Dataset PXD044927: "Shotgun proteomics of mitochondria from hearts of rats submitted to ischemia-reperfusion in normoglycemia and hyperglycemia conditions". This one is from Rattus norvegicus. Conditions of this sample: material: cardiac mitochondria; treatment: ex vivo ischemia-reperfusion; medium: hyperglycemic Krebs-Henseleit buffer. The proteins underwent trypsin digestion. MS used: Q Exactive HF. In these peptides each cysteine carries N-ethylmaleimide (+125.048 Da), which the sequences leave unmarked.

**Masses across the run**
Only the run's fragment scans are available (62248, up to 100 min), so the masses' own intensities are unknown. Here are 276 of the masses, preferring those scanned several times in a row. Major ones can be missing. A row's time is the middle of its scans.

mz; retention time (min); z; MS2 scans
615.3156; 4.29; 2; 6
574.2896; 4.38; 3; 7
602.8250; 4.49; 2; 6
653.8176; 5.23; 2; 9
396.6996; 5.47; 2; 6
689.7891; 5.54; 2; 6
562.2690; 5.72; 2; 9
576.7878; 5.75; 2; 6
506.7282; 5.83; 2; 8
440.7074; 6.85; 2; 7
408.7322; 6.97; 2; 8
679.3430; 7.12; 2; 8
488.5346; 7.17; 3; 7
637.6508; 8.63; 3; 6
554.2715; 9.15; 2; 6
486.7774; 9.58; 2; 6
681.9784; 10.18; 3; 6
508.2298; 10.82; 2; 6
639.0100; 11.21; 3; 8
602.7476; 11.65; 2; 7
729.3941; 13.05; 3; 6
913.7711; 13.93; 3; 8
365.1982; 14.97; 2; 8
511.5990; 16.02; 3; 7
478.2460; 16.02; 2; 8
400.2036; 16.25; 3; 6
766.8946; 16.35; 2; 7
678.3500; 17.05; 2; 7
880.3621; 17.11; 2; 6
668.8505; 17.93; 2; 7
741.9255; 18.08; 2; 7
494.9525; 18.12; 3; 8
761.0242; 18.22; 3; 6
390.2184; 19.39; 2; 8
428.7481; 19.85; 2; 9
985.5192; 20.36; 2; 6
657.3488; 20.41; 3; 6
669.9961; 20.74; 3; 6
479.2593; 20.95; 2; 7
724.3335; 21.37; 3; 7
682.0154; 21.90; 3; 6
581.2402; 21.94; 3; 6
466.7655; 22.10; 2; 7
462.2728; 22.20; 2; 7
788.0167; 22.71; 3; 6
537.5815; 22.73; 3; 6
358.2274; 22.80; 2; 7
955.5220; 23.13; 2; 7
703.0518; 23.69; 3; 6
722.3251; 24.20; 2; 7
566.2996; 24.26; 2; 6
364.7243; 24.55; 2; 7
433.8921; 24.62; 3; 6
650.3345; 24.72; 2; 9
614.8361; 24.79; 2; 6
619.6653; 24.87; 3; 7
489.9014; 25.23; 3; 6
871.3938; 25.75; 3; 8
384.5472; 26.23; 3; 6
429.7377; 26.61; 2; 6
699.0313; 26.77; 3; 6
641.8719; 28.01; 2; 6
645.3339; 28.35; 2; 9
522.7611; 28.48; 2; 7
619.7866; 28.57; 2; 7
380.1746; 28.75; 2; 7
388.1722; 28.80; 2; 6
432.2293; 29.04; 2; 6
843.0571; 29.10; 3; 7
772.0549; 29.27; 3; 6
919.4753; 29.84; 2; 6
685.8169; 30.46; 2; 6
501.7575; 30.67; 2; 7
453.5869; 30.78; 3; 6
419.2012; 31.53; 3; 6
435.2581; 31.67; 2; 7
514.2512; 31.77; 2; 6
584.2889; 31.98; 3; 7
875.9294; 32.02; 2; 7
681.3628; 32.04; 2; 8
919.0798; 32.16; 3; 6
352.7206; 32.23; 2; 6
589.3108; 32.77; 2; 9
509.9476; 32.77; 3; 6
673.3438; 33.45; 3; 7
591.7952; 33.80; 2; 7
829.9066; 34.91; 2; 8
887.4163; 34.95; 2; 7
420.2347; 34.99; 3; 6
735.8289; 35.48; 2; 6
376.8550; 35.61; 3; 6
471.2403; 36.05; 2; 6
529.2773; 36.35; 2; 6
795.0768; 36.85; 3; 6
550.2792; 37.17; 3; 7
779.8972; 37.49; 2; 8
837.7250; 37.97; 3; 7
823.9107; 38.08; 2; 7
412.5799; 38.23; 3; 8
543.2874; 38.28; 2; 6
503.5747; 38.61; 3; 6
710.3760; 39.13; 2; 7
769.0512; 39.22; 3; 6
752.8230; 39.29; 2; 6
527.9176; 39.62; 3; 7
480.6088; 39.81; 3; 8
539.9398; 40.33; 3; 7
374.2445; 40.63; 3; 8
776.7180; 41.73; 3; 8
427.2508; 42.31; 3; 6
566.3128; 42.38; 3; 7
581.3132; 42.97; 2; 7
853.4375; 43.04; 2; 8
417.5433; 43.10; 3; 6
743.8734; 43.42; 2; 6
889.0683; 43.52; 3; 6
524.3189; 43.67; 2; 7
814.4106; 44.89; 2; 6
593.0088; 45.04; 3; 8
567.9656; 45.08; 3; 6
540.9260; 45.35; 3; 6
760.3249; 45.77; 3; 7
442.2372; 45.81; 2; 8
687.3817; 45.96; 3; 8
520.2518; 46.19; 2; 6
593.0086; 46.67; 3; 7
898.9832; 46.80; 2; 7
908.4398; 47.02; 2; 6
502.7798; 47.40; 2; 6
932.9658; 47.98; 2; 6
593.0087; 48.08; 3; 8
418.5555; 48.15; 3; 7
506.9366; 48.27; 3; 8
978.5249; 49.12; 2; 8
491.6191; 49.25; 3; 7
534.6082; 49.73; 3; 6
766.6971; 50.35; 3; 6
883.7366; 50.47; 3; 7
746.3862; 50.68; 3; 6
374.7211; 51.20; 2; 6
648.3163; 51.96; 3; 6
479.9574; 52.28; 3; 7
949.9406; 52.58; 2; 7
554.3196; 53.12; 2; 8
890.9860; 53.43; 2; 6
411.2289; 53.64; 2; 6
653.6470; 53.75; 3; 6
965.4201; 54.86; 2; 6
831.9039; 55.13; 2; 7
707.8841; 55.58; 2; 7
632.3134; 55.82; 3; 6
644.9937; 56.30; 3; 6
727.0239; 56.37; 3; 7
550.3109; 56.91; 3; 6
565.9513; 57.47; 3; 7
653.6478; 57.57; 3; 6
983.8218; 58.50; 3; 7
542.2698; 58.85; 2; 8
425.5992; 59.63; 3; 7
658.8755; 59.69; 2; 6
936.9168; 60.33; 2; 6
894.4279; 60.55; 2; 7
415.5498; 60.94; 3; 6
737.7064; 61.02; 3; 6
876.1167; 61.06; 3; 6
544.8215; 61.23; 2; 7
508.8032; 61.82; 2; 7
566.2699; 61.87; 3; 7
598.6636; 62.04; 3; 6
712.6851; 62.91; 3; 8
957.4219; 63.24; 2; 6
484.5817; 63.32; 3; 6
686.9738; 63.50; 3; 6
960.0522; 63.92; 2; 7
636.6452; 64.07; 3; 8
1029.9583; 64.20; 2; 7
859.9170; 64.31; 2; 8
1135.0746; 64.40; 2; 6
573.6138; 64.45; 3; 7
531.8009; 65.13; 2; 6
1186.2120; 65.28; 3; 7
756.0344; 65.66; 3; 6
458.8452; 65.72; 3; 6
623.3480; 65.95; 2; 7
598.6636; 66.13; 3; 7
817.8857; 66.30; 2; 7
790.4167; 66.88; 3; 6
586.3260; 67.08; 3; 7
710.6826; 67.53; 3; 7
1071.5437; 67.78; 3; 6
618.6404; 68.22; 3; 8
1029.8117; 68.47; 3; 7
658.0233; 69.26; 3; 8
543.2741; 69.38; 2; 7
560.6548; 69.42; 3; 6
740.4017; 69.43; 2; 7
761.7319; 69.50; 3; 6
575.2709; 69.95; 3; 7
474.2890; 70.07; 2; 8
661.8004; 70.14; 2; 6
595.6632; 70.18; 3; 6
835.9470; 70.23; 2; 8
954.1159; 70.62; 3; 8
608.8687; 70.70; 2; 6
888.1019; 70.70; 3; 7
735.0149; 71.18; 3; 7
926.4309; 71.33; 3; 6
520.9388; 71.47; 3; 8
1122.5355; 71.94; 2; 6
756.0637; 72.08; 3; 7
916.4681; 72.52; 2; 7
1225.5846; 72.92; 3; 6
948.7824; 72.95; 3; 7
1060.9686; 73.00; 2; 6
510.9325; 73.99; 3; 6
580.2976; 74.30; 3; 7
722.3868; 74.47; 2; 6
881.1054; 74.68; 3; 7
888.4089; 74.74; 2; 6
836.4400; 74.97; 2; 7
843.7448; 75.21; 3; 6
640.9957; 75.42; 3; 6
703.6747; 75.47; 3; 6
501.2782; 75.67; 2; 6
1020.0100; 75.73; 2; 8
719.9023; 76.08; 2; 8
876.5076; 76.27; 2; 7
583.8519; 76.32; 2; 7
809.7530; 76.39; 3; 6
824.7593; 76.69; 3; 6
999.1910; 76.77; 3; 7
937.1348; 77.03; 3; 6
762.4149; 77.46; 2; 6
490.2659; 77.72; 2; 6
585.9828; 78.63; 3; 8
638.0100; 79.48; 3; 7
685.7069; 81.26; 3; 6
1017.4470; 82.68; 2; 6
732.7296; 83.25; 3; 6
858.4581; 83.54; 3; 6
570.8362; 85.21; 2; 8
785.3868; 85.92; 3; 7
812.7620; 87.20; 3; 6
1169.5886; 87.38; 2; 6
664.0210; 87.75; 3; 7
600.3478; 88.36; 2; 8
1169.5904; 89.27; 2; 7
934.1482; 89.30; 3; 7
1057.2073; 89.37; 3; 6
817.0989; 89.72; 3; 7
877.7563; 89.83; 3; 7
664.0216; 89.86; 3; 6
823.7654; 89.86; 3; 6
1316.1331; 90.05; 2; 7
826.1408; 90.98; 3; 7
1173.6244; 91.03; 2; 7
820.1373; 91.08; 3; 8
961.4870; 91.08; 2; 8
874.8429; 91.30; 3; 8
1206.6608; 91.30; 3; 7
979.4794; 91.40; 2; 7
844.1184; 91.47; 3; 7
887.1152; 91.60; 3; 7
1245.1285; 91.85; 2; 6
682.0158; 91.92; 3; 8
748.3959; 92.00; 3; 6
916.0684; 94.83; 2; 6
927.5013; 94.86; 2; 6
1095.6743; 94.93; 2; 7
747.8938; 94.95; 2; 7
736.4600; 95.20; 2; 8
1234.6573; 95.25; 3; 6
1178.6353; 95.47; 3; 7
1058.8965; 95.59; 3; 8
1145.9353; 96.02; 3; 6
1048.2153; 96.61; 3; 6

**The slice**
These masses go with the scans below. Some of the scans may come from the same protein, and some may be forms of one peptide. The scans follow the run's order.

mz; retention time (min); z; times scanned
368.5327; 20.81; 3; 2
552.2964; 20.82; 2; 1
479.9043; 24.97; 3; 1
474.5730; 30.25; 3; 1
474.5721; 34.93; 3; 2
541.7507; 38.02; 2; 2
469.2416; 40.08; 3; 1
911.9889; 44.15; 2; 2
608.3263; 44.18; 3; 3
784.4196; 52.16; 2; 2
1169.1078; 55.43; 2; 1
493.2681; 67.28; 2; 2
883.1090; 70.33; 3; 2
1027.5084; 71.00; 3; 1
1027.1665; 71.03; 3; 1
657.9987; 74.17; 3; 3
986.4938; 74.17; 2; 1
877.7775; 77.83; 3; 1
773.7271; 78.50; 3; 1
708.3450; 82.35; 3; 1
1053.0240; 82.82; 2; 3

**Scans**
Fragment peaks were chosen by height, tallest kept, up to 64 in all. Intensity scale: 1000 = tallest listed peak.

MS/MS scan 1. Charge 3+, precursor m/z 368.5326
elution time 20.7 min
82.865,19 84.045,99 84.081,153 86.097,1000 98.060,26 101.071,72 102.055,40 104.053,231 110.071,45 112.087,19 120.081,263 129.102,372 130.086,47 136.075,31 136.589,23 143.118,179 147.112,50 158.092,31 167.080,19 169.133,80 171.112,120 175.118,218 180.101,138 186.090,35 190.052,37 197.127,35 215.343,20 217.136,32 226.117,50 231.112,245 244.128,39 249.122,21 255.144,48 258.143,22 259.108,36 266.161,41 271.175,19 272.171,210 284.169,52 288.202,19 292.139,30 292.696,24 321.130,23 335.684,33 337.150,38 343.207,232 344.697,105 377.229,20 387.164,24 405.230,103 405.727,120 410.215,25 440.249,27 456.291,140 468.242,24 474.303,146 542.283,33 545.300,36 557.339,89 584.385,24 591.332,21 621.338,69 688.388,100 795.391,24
Possible sequences:
- EFQDKIAPR	very strong, 99%
Assigned peaks:
175.12 y1
272.17 y2
136.59 y2++
343.21 y3
456.29 y4
584.39 y5
292.70 y5++
158.09 y1-NH3
255.14 y2-NH3
405.23 y7-H2O++
405.73 y7-NH3++
259.11 b2-H2O
387.16 b3-H2O
102.06 a1
249.12 a2
244.13 internal-DK
84.05 Imm-E-H2O
84.08 Imm-K-NH3
86.10 Imm-L/I
101.07 Imm-Q
112.09 Imm-R-NH3
120.08 Imm-F

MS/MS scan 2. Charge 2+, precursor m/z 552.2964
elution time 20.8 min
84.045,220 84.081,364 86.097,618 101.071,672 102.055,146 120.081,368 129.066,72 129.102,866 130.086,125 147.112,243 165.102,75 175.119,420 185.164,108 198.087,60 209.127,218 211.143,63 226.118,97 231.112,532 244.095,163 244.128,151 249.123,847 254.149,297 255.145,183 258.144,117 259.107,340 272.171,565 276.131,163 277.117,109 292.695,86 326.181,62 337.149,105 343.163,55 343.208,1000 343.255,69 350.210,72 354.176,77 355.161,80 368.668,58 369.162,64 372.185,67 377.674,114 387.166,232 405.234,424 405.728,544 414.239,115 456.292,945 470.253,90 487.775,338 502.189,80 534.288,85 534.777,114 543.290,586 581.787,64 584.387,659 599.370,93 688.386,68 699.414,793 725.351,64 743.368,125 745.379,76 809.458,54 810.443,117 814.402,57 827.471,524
The same neutral mass as scan 1, at another charge and at about the same time. Shared peaks include that scan's y1, y2, y3, y4, y5 and y5++.
Possible sequences:
- EFQDKIAPR	very strong, 99%
Assigned peaks:
175.12 y1
272.17 y2
343.21 y3
456.29 y4
584.39 y5
292.70 y5++
699.41 y6
350.21 y6++
827.47 y7
414.24 y7++
487.78 y8++
277.12 b2
255.15 y2-NH3
326.18 y3-NH3
809.46 y7-H2O
810.44 y7-NH3
405.23 y7-H2O++
405.73 y7-NH3++
259.11 b2-H2O
387.17 b3-H2O
502.19 b4-H2O
743.37 b6-H2O
372.19 b6-H2O++
814.40 b7-H2O
102.06 a1
249.12 a2
543.29 precursor-H2O++
244.13 internal-DK
84.05 Imm-E-H2O
84.08 Imm-K-NH3
86.10 Imm-L/I
101.07 Imm-Q
120.08 Imm-F

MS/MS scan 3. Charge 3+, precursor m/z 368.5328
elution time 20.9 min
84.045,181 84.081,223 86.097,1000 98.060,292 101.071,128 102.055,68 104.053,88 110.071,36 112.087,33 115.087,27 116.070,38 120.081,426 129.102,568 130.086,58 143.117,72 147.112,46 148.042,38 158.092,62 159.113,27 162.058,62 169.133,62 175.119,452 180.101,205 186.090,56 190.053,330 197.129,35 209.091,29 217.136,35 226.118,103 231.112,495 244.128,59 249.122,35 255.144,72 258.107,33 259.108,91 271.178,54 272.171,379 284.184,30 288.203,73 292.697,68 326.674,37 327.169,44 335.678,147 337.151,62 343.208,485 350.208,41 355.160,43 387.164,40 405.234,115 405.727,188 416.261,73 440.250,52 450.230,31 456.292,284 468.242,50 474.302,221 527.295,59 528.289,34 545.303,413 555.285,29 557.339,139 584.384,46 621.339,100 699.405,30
The same precursor as scan 1 and at about the same time. The peaks in common include that scan's y1, y2, y3, y4, y5 and y5++.
Possible sequences:
- EFQDKIAPR	very strong, 99%
Assigned peaks:
175.12 y1
272.17 y2
343.21 y3
456.29 y4
584.38 y5
292.70 y5++
699.41 y6
350.21 y6++
158.09 y1-NH3
255.14 y2-NH3
284.18 y5-NH3++
405.23 y7-H2O++
405.73 y7-NH3++
259.11 b2-H2O
387.16 b3-H2O
102.06 a1
249.12 a2
244.13 internal-DK
84.05 Imm-E-H2O
84.08 Imm-K-NH3
86.10 Imm-L/I
101.07 Imm-Q
112.09 Imm-R-NH3
120.08 Imm-F

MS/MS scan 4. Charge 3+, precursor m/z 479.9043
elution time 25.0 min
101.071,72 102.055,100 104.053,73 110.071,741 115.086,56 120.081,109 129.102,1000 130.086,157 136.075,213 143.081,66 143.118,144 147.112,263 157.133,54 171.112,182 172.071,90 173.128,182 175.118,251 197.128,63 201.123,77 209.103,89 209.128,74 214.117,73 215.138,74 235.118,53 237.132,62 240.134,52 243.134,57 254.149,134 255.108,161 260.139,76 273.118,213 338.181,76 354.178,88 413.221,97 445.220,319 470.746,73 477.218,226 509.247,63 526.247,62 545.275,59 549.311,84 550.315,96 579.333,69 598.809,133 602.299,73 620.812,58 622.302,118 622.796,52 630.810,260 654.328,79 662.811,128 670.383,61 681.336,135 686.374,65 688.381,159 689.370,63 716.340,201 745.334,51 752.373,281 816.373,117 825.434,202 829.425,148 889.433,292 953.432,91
Possible sequences:
- LGNTVHAM[Oxidation]IM[Oxidation]YR	very strong, 99%
Assigned peaks:
175.12 y1
338.18 y2
745.33 y5
816.37 y6
953.43 y7
477.22 y7++
662.81 y11++
171.11 b2
681.34 y5-CH4SO
752.37 y6-CH4SO
889.43 y7-CH4SO
445.22 y7-CH4SO++
630.81 y11-CH4SO++
143.12 a2
255.11 internal-GNT-H2O
273.12 internal-GNT
104.05 Imm-M
110.07 Imm-H
136.08 Imm-Y

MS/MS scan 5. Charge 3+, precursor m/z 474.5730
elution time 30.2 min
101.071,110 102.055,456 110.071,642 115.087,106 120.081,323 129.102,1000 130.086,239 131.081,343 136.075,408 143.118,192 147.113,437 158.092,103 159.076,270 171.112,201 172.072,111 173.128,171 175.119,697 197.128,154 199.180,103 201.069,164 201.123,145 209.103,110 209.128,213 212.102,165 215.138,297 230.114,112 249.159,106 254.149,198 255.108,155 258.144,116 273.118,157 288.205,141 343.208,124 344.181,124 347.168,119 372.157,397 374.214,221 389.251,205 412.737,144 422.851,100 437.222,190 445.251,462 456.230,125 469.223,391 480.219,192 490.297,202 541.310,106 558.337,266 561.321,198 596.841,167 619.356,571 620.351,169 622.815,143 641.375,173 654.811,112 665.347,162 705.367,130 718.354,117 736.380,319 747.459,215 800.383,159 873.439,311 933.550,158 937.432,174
Compared with scan 4, the neutral mass is about 15.99 Da lighter. The peaks in common include scan 4's b2 and y1. Shifted by that mass, divided by the ion's charge: scan 4's y6 to 800.38, y7 to 937.43, y11++ to 654.81.
Possible sequences:
- LGNTVHAM[Oxidation]IMYR	moderate, 75%
- LGNTVHAMIM[Oxidation]YR	very weak, 20%
Assigned peaks for the leading candidate:
175.12 y1
469.22 y3
800.38 y6
937.43 y7
654.81 y11++
171.11 b2
158.09 y1-NH3
665.35 y5-CH4SO
736.38 y6-CH4SO
873.44 y7-CH4SO
622.82 y11-CH4SO++
143.12 a2
255.11 internal-GNT-H2O
273.12 internal-GNT
110.07 Imm-H
136.08 Imm-Y

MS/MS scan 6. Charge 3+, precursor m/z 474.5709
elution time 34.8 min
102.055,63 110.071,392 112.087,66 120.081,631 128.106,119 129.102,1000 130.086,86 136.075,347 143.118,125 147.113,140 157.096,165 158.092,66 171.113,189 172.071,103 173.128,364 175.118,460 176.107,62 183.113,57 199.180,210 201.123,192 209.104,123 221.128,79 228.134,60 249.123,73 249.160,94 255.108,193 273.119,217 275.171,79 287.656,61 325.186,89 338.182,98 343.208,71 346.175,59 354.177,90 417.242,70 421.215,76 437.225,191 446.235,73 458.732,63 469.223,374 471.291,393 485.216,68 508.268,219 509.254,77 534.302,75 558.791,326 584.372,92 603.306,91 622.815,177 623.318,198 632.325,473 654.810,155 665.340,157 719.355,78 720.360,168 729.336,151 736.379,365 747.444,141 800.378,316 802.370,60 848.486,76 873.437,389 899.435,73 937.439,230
Compared with scan 4, the neutral mass is about 16.00 Da lighter. Shared peaks include that scan's b2, y1 and y2. Shifted by that mass, divided by the ion's charge: that scan's y5 to 729.34, y6 to 800.38, y7 to 937.44, y7++ to 469.22, y11++ to 654.81.
Possible sequences:
- LGNTVHAMIM[Oxidation]YR	strong, 90%
- LGNTVHAM[Oxidation]IMYR	very weak, 10%
Assigned peaks for the leading candidate:
175.12 y1
338.18 y2
485.22 y3
729.34 y5
800.38 y6
937.44 y7
469.22 y7++
654.81 y11++
171.11 b2
158.09 y1-NH3
421.22 y3-CH4SO
534.30 y4-CH4SO
665.34 y5-CH4SO
736.38 y6-CH4SO
873.44 y7-CH4SO
437.23 y7-CH4SO++
622.82 y11-CH4SO++
143.12 a2
255.11 internal-GNT-H2O
273.12 internal-GNT
110.07 Imm-H
112.09 Imm-R-NH3
136.08 Imm-Y
623.32 y11-CH4SO++ iso1

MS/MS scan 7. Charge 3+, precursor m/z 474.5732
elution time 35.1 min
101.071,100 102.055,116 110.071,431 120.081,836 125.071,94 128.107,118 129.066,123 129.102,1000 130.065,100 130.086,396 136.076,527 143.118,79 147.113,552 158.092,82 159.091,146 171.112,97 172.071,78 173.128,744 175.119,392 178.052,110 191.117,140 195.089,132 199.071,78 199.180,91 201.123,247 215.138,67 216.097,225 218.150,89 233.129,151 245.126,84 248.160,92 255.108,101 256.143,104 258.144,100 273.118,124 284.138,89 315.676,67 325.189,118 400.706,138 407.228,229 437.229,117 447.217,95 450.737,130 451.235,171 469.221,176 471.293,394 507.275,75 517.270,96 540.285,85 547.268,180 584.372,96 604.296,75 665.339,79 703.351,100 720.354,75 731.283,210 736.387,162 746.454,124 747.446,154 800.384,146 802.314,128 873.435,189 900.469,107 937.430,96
The same precursor as scan 6 and at about the same time. A modification may sit on another residue here, which would move the fragments between the two sites. Recurring here: that scan's b2, y1, y6 and y7.
Possible sequences:
- LGNTVHAM[Oxidation]IMYR	moderate, 65%
- LGNTVHAMIM[Oxidation]YR	very weak, 25%
Assigned peaks for the leading candidate:
175.12 y1
469.22 y3
800.38 y6
937.43 y7
171.11 b2
158.09 y1-NH3
665.34 y5-CH4SO
873.44 y7-CH4SO
143.12 a2
110.07 Imm-H
136.08 Imm-Y

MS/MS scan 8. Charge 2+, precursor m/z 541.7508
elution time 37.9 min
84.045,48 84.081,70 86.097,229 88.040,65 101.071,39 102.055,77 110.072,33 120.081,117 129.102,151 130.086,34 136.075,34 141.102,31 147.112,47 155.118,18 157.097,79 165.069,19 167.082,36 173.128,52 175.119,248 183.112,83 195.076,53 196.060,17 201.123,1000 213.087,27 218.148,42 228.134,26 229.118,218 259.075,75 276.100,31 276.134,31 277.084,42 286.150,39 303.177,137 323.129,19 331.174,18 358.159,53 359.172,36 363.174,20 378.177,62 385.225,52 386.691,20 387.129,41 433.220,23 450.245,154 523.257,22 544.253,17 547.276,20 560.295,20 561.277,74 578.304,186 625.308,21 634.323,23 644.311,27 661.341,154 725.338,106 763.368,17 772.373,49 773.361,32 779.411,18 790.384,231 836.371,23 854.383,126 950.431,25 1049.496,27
Possible sequences:
- DLEM[Oxidation]QFQR	very strong, 99%
Assigned peaks:
175.12 y1
303.18 y2
450.25 y3
578.30 y4
725.34 y5
363.17 y5++
854.38 y6
229.12 b2
358.16 b3
286.15 y2-NH3
433.22 y3-NH3
560.30 y4-H2O
561.28 y4-NH3
661.34 y5-CH4SO
331.17 y5-CH4SO++
790.38 y6-CH4SO
836.37 y6-H2O
950.43 y7-NH3
88.04 a1
201.12 a2
259.08 internal-EM[Oxidation]-H2O
276.10 internal-M[Oxidation]Q
276.13 internal-QF
277.08 internal-EM[Oxidation]
84.05 Imm-E-H2O
86.10 Imm-L/I
101.07 Imm-Q
102.06 Imm-E
120.08 Imm-F

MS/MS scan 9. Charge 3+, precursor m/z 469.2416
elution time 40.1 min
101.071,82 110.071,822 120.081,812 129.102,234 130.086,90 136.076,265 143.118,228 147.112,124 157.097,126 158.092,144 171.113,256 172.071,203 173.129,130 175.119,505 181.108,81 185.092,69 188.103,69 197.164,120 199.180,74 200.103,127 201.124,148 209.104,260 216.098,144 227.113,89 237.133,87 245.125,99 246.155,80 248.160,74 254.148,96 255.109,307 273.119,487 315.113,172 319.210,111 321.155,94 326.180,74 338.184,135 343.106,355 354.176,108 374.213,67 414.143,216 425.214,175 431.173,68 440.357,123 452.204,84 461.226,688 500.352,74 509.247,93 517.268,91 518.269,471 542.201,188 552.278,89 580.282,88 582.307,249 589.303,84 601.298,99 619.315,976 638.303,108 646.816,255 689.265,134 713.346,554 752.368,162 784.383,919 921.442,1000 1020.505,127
Relative to scan 6, the neutral mass is about 15.99 Da lighter. Recurring here: that scan's b2, y1 and y2. Moved by the same mass, divided by the ion's charge: scan 6's y5 to 713.35, y6 to 784.38, y7 to 921.44, y7++ to 461.23, y11++ to 646.82.
Possible sequences:
- LGNTVHAMIMYR	very strong, 99%
Assigned peaks:
175.12 y1
338.18 y2
582.31 y4
713.35 y5
784.38 y6
921.44 y7
461.23 y7++
1020.51 y8
646.82 y11++
171.11 b2
158.09 y1-NH3
321.16 y2-NH3
552.28 y9-H2O++
638.30 y11-NH3++
143.12 a2
172.07 internal-GN
173.13 internal-TV-CO
181.11 internal-HA-CO
188.10 internal-NT-CO
201.12 internal-TV
209.10 internal-HA
216.10 internal-NT
237.13 internal-VH
255.11 internal-GNT-H2O
273.12 internal-GNT
110.07 Imm-H
136.08 Imm-Y
Likely co-fragmented peptide: NCAQFVTGSQAR/3 at m/z 469.55, with y2 246.16, b2 343.11, y3 374.21, b3 414.14, y5 518.27, b4 542.20, y6 619.32

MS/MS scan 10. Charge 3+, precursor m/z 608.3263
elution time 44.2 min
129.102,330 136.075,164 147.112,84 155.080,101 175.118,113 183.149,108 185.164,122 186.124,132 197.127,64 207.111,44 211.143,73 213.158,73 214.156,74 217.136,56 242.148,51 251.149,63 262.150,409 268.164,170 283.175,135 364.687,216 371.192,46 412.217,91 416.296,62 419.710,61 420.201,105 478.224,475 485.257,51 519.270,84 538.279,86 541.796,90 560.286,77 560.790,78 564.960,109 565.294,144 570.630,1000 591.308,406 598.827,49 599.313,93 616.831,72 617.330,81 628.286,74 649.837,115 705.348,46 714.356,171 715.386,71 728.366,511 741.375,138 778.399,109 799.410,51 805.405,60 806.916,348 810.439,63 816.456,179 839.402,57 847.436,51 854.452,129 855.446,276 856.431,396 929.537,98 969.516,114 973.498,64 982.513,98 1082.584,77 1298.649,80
Possible sequences:
- IPGKETDLLQHLSESR	very strong, 99%
Assigned peaks:
175.12 y1
262.15 y2
478.22 y4
591.31 y5
728.37 y6
364.69 y6++
856.43 y7
969.52 y8
485.26 y8++
1082.58 y9
541.80 y9++
599.31 y10++
649.84 y11++
714.36 y12++
778.40 y13++
519.27 y13+++
806.92 y14++
538.28 y14+++
855.45 y15++
570.63 y15+++
211.14 b2
268.16 b3
741.38 b7
371.19 b7++
854.45 b8
616.83 b11++
839.40 y7-NH3
419.71 y7-H2O++
420.20 y7-NH3++
705.35 y12-H2O++
183.15 a2
155.08 internal-PG
186.12 internal-GK
214.16 internal-LQ-CO
242.15 internal-LQ
251.15 internal-HL
283.18 internal-PGK
412.22 internal-PGKE
617.33 b11++ iso1

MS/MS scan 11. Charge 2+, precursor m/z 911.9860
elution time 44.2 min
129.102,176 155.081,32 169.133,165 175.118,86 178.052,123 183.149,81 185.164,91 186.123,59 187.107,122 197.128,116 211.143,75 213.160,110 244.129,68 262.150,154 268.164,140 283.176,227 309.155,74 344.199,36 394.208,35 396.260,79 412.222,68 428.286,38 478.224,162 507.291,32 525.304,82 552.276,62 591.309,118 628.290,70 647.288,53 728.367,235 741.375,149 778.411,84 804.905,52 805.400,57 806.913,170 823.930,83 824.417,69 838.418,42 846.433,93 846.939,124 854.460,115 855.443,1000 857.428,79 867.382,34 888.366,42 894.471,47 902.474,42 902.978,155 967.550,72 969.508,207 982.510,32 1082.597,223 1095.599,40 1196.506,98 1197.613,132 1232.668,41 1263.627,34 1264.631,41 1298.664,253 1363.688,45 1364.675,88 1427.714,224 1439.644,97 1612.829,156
Same neutral mass as scan 10, at another charge and at about the same time. Recurring here: that scan's y4, y5, y6, y8, y9, y13++, y14++ and y15++.
Possible sequences:
- IPGKETDLLQHLSESR	very strong, 99%
Assigned peaks:
175.12 y1
262.15 y2
478.22 y4
591.31 y5
728.37 y6
969.51 y8
1082.60 y9
1197.61 y10
1298.66 y11
1427.71 y12
778.41 y13++
1612.83 y14
806.91 y14++
855.44 y15++
211.14 b2
268.16 b3
396.26 b4
525.30 b5
741.38 b7
854.46 b8
967.55 b9
1095.60 b10
1232.67 b11
838.42 y7-H2O
846.43 y15-H2O++
846.94 y15-NH3++
507.29 b5-H2O
183.15 a2
902.98 precursor-H2O++
155.08 internal-PG
186.12 internal-GK
283.18 internal-PGK
628.29 internal-PGKETD

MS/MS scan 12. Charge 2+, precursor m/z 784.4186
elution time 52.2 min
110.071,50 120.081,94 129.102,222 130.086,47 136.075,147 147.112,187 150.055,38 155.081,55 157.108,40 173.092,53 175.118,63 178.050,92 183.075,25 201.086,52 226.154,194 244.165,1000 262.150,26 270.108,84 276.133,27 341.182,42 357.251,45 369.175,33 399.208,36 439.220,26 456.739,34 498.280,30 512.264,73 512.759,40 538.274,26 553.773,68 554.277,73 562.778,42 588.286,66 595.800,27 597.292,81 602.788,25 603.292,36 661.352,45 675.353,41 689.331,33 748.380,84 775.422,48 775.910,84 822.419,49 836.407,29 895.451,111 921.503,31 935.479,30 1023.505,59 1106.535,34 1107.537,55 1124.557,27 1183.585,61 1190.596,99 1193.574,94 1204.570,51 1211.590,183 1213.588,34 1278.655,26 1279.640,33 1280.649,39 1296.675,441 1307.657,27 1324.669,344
Possible sequences:
- RPMLYSFQTSLPK	very strong, 99%
Assigned peaks:
147.11 y1
244.17 y2
357.25 y3
498.28 b4
661.35 b5
748.38 b6
895.45 b7
1023.51 b8
512.26 b8++
1124.56 b9
562.78 b9++
1211.59 b10
1324.67 b11
129.10 y1-H2O
130.09 y1-NH3
226.15 y2-H2O
1296.68 y11-H2O
439.22 b7-H2O++
1106.54 b9-H2O
1107.54 b9-NH3
553.77 b9-H2O++
554.28 b9-NH3++
1193.57 b10-H2O
597.29 b10-H2O++
1307.66 b11-NH3
1183.59 a10
775.42 precursor-H2O++
775.91 precursor-NH3++
276.13 internal-FQ
120.08 Imm-F
136.08 Imm-Y

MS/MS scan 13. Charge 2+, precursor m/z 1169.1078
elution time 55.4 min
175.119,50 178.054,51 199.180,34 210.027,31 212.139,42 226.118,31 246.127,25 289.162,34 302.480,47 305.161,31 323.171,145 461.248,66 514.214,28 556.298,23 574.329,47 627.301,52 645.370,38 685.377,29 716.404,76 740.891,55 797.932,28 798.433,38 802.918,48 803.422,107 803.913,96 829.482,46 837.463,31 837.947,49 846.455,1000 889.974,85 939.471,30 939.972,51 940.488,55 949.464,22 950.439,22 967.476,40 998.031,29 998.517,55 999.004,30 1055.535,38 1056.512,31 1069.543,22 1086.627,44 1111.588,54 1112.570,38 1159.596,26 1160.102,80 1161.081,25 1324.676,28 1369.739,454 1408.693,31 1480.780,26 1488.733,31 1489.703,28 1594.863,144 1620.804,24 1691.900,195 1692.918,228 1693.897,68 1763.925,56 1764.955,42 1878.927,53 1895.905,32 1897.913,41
Possible sequences:
- ILDDTSPPQPGEEKLAALTAGGR selected as M+1	very strong, 99%
Assigned peaks:
175.12 y1
289.16 y3
461.25 y5
574.33 y6
645.37 y7
716.40 y8
829.48 y9
1086.63 y11
1369.74 y14
685.38 y14++
1594.86 y16
797.93 y16++
1691.90 y17
846.46 y17++
889.97 y18++
940.49 y19++
1055.54 y21++
967.48 b9
1620.80 b15
1480.78 y15-NH3
740.89 y15-NH3++
837.46 y17-H2O++
837.95 y17-NH3++
627.30 b6-H2O
949.46 b9-H2O
950.44 b9-NH3
1489.70 b14-H2O
199.18 a2
1159.60 precursor-H2O++
1160.10 precursor-NH3++
226.12 internal-PQ
323.17 internal-PPQ
798.43 y16++ iso1

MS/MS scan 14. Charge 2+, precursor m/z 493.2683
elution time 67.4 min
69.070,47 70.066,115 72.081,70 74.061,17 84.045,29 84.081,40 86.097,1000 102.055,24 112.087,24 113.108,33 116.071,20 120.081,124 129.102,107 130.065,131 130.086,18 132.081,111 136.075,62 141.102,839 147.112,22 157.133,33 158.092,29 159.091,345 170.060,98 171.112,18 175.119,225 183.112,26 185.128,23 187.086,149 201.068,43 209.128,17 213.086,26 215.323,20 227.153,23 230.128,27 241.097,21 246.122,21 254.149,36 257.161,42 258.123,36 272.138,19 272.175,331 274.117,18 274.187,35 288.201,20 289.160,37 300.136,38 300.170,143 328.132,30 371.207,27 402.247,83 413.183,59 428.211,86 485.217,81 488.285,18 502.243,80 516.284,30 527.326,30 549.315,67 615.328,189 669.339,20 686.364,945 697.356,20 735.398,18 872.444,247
Possible sequences:
- IWAICVR	very strong, 99%
Assigned peaks:
175.12 y1
274.19 y2
502.24 y3
615.33 y4
686.36 y5
872.44 y6
300.17 b2
371.21 b3
158.09 y1-NH3
257.16 y2-NH3
485.22 y3-NH3
669.34 y5-NH3
428.21 y6-NH3++
272.18 a2
157.13 internal-AI-CO
185.13 internal-AI
230.13 internal-WA-CO
258.12 internal-WA
300.14 internal-CV-CO
328.13 internal-CV
413.18 internal-AIC
72.08 Imm-V
86.10 Imm-L/I
112.09 Imm-R-NH3
159.09 Imm-W

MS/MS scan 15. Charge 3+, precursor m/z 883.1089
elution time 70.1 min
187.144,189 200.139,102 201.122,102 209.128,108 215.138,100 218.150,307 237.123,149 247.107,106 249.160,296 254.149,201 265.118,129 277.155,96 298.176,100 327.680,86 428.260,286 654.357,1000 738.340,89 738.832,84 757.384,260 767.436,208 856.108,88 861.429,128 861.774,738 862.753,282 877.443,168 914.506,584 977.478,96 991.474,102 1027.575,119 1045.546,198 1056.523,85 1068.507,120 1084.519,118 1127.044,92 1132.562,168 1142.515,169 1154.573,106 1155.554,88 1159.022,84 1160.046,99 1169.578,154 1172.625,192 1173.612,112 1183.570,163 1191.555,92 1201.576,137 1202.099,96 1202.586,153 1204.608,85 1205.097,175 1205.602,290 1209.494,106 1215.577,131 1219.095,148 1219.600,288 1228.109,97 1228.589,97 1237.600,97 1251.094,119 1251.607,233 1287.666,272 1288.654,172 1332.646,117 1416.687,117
Possible sequences:
- YLDSVRPLLDDEAYFRM[Oxidation]ESLAK	strong, 90%
Assigned peaks:
218.15 y2
738.34 y12++
277.16 b2
1172.63 b10
1287.67 b11
1416.69 b12
977.48 b16++
1159.02 b19++
1215.58 b20++
1251.09 b21++
200.14 y2-H2O
201.12 y2-NH3
249.16 a2
861.77 precursor-CH4SO+++

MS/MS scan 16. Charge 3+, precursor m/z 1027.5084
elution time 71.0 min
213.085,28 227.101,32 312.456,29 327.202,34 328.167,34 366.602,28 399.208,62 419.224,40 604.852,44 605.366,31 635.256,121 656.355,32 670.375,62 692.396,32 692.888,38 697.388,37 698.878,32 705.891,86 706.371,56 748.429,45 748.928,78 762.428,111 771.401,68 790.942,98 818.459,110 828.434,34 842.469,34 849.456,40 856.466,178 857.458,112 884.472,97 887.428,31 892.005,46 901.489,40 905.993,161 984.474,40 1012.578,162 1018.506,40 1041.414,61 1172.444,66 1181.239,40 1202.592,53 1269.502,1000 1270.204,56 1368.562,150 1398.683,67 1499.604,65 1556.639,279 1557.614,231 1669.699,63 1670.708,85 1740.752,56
Possible sequences:
- KLDREEIKPVMALGMVPMCSYQMER selected as M+1	very strong, 99%
Assigned peaks:
1041.41 y7
1172.44 y8
1269.50 y9
635.26 y9++
1368.56 y10
1499.60 y11
1556.64 y12
1669.70 y13
1740.75 y14
984.47 y24+++
771.40 b6
884.47 b7
1012.58 b8
604.85 b10++
670.38 b11++
705.89 b12++
762.43 b13++
790.94 b14++
856.47 b15++
905.99 b16++
697.39 b12-NH3++
328.17 internal-PVM
399.21 internal-PVMA
1670.71 y13 iso1

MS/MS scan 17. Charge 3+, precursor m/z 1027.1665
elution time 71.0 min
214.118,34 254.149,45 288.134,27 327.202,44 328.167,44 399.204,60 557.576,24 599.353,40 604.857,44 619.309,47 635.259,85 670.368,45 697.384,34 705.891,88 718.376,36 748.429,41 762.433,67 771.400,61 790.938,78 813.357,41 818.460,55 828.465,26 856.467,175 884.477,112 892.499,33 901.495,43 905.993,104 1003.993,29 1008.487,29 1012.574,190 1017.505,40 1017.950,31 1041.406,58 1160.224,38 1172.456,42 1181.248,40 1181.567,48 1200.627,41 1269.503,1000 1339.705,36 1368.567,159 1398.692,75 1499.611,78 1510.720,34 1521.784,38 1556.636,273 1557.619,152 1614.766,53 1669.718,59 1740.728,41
Possible sequences:
- KLDREEIKPVMALGMVPMCSYQMER	very strong, 99%
Assigned peaks:
813.36 y6
1041.41 y7
1172.46 y8
1269.50 y9
635.26 y9++
1368.57 y10
1499.61 y11
1556.64 y12
1669.72 y13
1740.73 y14
771.40 b6
884.48 b7
1012.57 b8
604.86 b10++
670.37 b11++
705.89 b12++
762.43 b13++
790.94 b14++
856.47 b15++
905.99 b16++
697.38 b12-NH3++
328.17 internal-PVM
399.20 internal-PVMA

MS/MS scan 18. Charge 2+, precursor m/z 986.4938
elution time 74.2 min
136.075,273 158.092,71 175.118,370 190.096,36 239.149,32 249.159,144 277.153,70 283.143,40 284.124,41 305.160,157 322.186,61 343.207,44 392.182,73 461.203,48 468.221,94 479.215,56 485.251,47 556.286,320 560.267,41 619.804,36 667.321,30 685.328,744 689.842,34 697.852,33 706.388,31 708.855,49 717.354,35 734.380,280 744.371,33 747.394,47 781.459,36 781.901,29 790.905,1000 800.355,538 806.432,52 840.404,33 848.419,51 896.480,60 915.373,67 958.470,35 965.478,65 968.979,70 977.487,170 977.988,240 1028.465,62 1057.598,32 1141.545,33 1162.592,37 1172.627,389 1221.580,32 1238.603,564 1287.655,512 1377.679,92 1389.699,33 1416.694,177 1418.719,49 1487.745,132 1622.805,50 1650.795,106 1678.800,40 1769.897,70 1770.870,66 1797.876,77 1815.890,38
Against scan 15, the neutral mass is about 675.33 Da lighter. Recurring here: that scan's b2, b10, b11 and b12.
Possible sequences:
- YLDSVRPLLDDEAYFR	very strong, 99%
Assigned peaks:
175.12 y1
322.19 y2
485.25 y3
556.29 y4
685.33 y5
800.36 y6
915.37 y7
1028.47 y8
1141.55 y9
1238.60 y10
619.80 y10++
697.85 y11++
747.39 y12++
790.91 y13++
848.42 y14++
277.15 b2
392.18 b3
479.22 b4
734.38 b6
1057.60 b9
1172.63 b10
1287.66 b11
1416.69 b12
708.86 b12++
1487.75 b13
744.37 b13++
1650.80 b14
1797.88 b15
158.09 y1-NH3
305.16 y2-NH3
468.22 y3-NH3
667.32 y5-H2O
1221.58 y10-NH3
1377.68 y11-NH3
781.90 y13-H2O++
1678.80 y14-NH3
461.20 b4-H2O
560.27 b5-H2O
717.35 b6-NH3
249.16 a2
706.39 a6
1622.81 a14
977.49 precursor-H2O++
343.21 internal-SVR
136.08 Imm-Y
977.99 precursor-H2O++ iso1

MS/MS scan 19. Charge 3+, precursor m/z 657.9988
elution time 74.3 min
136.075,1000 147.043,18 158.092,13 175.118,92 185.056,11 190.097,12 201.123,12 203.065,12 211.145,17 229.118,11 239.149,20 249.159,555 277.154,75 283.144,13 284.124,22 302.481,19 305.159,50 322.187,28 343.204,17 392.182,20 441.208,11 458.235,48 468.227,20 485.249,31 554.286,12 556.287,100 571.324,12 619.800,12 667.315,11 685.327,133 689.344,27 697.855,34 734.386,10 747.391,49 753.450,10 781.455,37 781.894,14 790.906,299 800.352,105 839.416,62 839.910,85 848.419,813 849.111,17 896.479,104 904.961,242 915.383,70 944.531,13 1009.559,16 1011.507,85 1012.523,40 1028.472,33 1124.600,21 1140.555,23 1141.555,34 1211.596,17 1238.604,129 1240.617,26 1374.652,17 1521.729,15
Same neutral mass as scan 18, in a different charge state and at about the same time. The peaks in common include scan 18's y8, y9, y10, y10++, y11++, y12++, y13++ and y14++.
Possible sequences:
- YLDSVRPLLDDEAYFR	very strong, 99%
Assigned peaks:
175.12 y1
322.19 y2
485.25 y3
556.29 y4
685.33 y5
800.35 y6
915.38 y7
1028.47 y8
1141.56 y9
1238.60 y10
619.80 y10++
697.86 y11++
747.39 y12++
790.91 y13++
848.42 y14++
904.96 y15++
277.15 b2
392.18 b3
734.39 b6
158.09 y1-NH3
305.16 y2-NH3
468.23 y3-NH3
667.32 y5-H2O
689.34 y11-NH3++
781.89 y13-H2O++
839.42 y14-H2O++
839.91 y14-NH3++
249.16 a2
185.06 internal-DS-H2O
201.12 internal-LD-CO
203.07 internal-DS
211.15 internal-PL
229.12 internal-LD
458.24 internal-DSVR
136.08 Imm-Y

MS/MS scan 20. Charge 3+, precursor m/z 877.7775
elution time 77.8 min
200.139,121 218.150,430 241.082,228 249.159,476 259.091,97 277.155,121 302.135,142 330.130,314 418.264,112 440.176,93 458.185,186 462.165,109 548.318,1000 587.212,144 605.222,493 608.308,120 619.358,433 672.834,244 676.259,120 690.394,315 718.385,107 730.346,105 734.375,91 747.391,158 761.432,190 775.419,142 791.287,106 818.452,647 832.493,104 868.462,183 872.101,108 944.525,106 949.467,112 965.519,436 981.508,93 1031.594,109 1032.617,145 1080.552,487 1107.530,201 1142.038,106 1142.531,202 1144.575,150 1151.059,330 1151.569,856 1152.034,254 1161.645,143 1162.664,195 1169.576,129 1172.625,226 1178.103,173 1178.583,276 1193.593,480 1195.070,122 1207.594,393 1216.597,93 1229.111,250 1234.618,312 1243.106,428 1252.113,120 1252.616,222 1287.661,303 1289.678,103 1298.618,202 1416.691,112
Against scan 15, this peptide measures about 15.99 Da lighter. Recurring here: that scan's b2, b10, b11, b12 and y2. Shifted by that mass, divided by the ion's charge: that scan's b20++ to 1207.59, b21++ to 1243.11, y12++ to 730.35.
Possible sequences:
- YLDSVRPLLDDEAYFRMESLAK	very strong, 99%
Assigned peaks:
218.15 y2
418.26 y4
981.51 y8
1144.58 y9
608.31 y10++
672.83 y11++
730.35 y12++
949.47 y16++
1178.10 y20++
1234.62 y21++
277.16 b2
734.38 b6
944.53 b8
1172.63 b10
1287.66 b11
1416.69 b12
1107.53 b18++
1151.06 b19++
1207.59 b20++
1243.11 b21++
200.14 y2-H2O
1169.58 y20-NH3++
1142.04 b19-H2O++
1142.53 b19-NH3++
249.16 a2
872.10 precursor-NH3+++
302.14 internal-DSV
1151.57 b19++ iso1

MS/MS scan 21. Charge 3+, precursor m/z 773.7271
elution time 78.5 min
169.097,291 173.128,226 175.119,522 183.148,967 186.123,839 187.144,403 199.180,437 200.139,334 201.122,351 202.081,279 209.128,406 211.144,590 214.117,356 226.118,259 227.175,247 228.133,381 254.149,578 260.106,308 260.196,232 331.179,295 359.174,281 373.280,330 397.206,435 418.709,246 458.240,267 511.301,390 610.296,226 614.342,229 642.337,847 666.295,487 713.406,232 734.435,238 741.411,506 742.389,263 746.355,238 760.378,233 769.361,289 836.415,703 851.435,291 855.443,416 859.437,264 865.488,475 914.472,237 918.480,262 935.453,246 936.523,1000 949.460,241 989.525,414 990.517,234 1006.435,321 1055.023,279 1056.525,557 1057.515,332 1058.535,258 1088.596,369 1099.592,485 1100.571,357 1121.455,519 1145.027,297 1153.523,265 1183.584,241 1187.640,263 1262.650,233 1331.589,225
Possible sequences:
- GRSPIMVNSNYYAMDFVLIK selected as M+1	strong, 90%
Assigned peaks:
260.20 y2
373.28 y3
187.14 y3++
734.44 y6
865.49 y7
936.52 y8
1099.59 y9
1262.65 y10
511.30 b5
642.34 b6
741.41 b7
855.44 b8
1056.53 b10
610.30 b11++
614.34 a6
458.24 internal-IMVN

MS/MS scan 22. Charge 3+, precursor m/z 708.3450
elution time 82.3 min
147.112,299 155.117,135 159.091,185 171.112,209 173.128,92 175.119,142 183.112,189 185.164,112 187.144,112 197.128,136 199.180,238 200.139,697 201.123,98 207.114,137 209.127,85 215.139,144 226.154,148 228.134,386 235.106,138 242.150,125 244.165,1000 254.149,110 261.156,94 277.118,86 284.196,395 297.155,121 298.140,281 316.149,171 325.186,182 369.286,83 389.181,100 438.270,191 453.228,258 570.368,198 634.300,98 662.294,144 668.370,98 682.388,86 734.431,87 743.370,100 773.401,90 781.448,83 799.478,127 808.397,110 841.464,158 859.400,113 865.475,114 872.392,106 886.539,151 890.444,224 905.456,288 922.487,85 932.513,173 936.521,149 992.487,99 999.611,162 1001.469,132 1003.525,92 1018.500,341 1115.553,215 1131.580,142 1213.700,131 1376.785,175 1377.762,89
Possible sequences:
- SPIM[Oxidation]VDSNYYAMDFVLIK selected as M+1	weak, 50%
- SPIM[Oxidation]VDSN[Deamidated]YYAMDFVLIK	very weak, 10%
Assigned peaks for the leading candidate:
147.11 y1
187.14 y3++
865.48 y7
936.52 y8

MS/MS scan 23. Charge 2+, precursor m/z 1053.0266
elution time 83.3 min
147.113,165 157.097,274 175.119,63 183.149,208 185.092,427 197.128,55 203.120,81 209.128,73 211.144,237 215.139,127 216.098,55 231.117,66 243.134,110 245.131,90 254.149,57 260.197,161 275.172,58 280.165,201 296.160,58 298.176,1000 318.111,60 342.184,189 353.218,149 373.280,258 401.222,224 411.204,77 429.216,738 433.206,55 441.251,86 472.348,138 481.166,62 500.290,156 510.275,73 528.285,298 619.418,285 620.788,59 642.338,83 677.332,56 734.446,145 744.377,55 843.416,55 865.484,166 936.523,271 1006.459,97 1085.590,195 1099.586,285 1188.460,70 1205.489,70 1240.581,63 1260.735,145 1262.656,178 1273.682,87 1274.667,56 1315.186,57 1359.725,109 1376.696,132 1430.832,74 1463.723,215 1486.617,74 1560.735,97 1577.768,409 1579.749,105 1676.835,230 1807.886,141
Possible sequences:
- SPIMVNSNYYAMDFVLIK	very strong, 99%
Assigned peaks:
147.11 y1
260.20 y2
373.28 y3
472.35 y4
619.42 y5
734.45 y6
865.48 y7
936.52 y8
1099.59 y9
1262.66 y10
1376.70 y11
1463.72 y12
1577.77 y13
1676.84 y14
1807.89 y15
185.09 b2
298.18 b3
429.22 b4
528.29 b5
1006.46 b9
1560.74 y13-NH3
280.17 b3-H2O
411.20 b4-H2O
510.28 b5-H2O
157.10 a2
401.22 a4
500.29 a5
183.15 internal-PI-CO
203.12 internal-MV-CO
211.14 internal-PI
231.12 internal-MV
245.13 internal-IM
318.11 internal-AMD
342.18 internal-PIM
441.25 internal-PIMV

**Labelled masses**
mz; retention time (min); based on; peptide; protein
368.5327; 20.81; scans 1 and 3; EFQDKIAPR; Cpt1b
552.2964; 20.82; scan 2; EFQDKIAPR; Cpt1b
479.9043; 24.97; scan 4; LGNTVHAM[Oxidation]IM[Oxidation]YR; Cpt1b
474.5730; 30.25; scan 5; LGNTVHAM[Oxidation]IMYR (site uncertain); Cpt1b
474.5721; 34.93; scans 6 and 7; LGNTVHAMIM[Oxidation]YR (site uncertain); Cpt1b
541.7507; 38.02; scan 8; DLEM[Oxidation]QFQR; Cpt1b
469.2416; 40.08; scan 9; LGNTVHAMIMYR; Cpt1b
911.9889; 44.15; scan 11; IPGKETDLLQHLSESR; Cpt1b
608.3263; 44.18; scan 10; IPGKETDLLQHLSESR; Cpt1b
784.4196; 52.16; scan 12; RPMLYSFQTSLPK; Cpt1b
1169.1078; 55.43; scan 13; ILDDTSPPQPGEEKLAALTAGGR selected as M+1; Cpt1b
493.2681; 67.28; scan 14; IWAICVR; Cpt1b
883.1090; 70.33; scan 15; YLDSVRPLLDDEAYFRM[Oxidation]ESLAK; Cpt1b
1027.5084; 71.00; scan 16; KLDREEIKPVMALGMVPMCSYQMER selected as M+1; Cpt1b
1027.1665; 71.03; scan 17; KLDREEIKPVMALGMVPMCSYQMER; Cpt1b
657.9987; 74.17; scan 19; YLDSVRPLLDDEAYFR; Cpt1b
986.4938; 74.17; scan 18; YLDSVRPLLDDEAYFR; Cpt1b
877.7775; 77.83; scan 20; YLDSVRPLLDDEAYFRMESLAK; Cpt1b
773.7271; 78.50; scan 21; GRSPIMVNSNYYAMDFVLIK selected as M+1; -
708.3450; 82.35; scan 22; SPIM[Oxidation]VDSNYYAMDFVLIK selected as M+1 (uncertain); Cpt1b (or a close relative), if the peptide is right
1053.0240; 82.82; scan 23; SPIMVNSNYYAMDFVLIK; Cpt1b

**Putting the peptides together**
- Scans 1, 2, 3, 4, 5, 6, 7, 8, 9, 10, 11, 12, 13, 14, 15, 16, 17, 18, 19, 20 and 23: 11 peptides of Carnitine O-palmitoyltransferase 1, muscle isoform (Cpt1b, Q63704). These scans cover residues 151-157, 163-175, 188-218, 248-265, 274-285, 287-311, 318-333 and 359-389 of its 772 residues. Scan 22 may belong here too.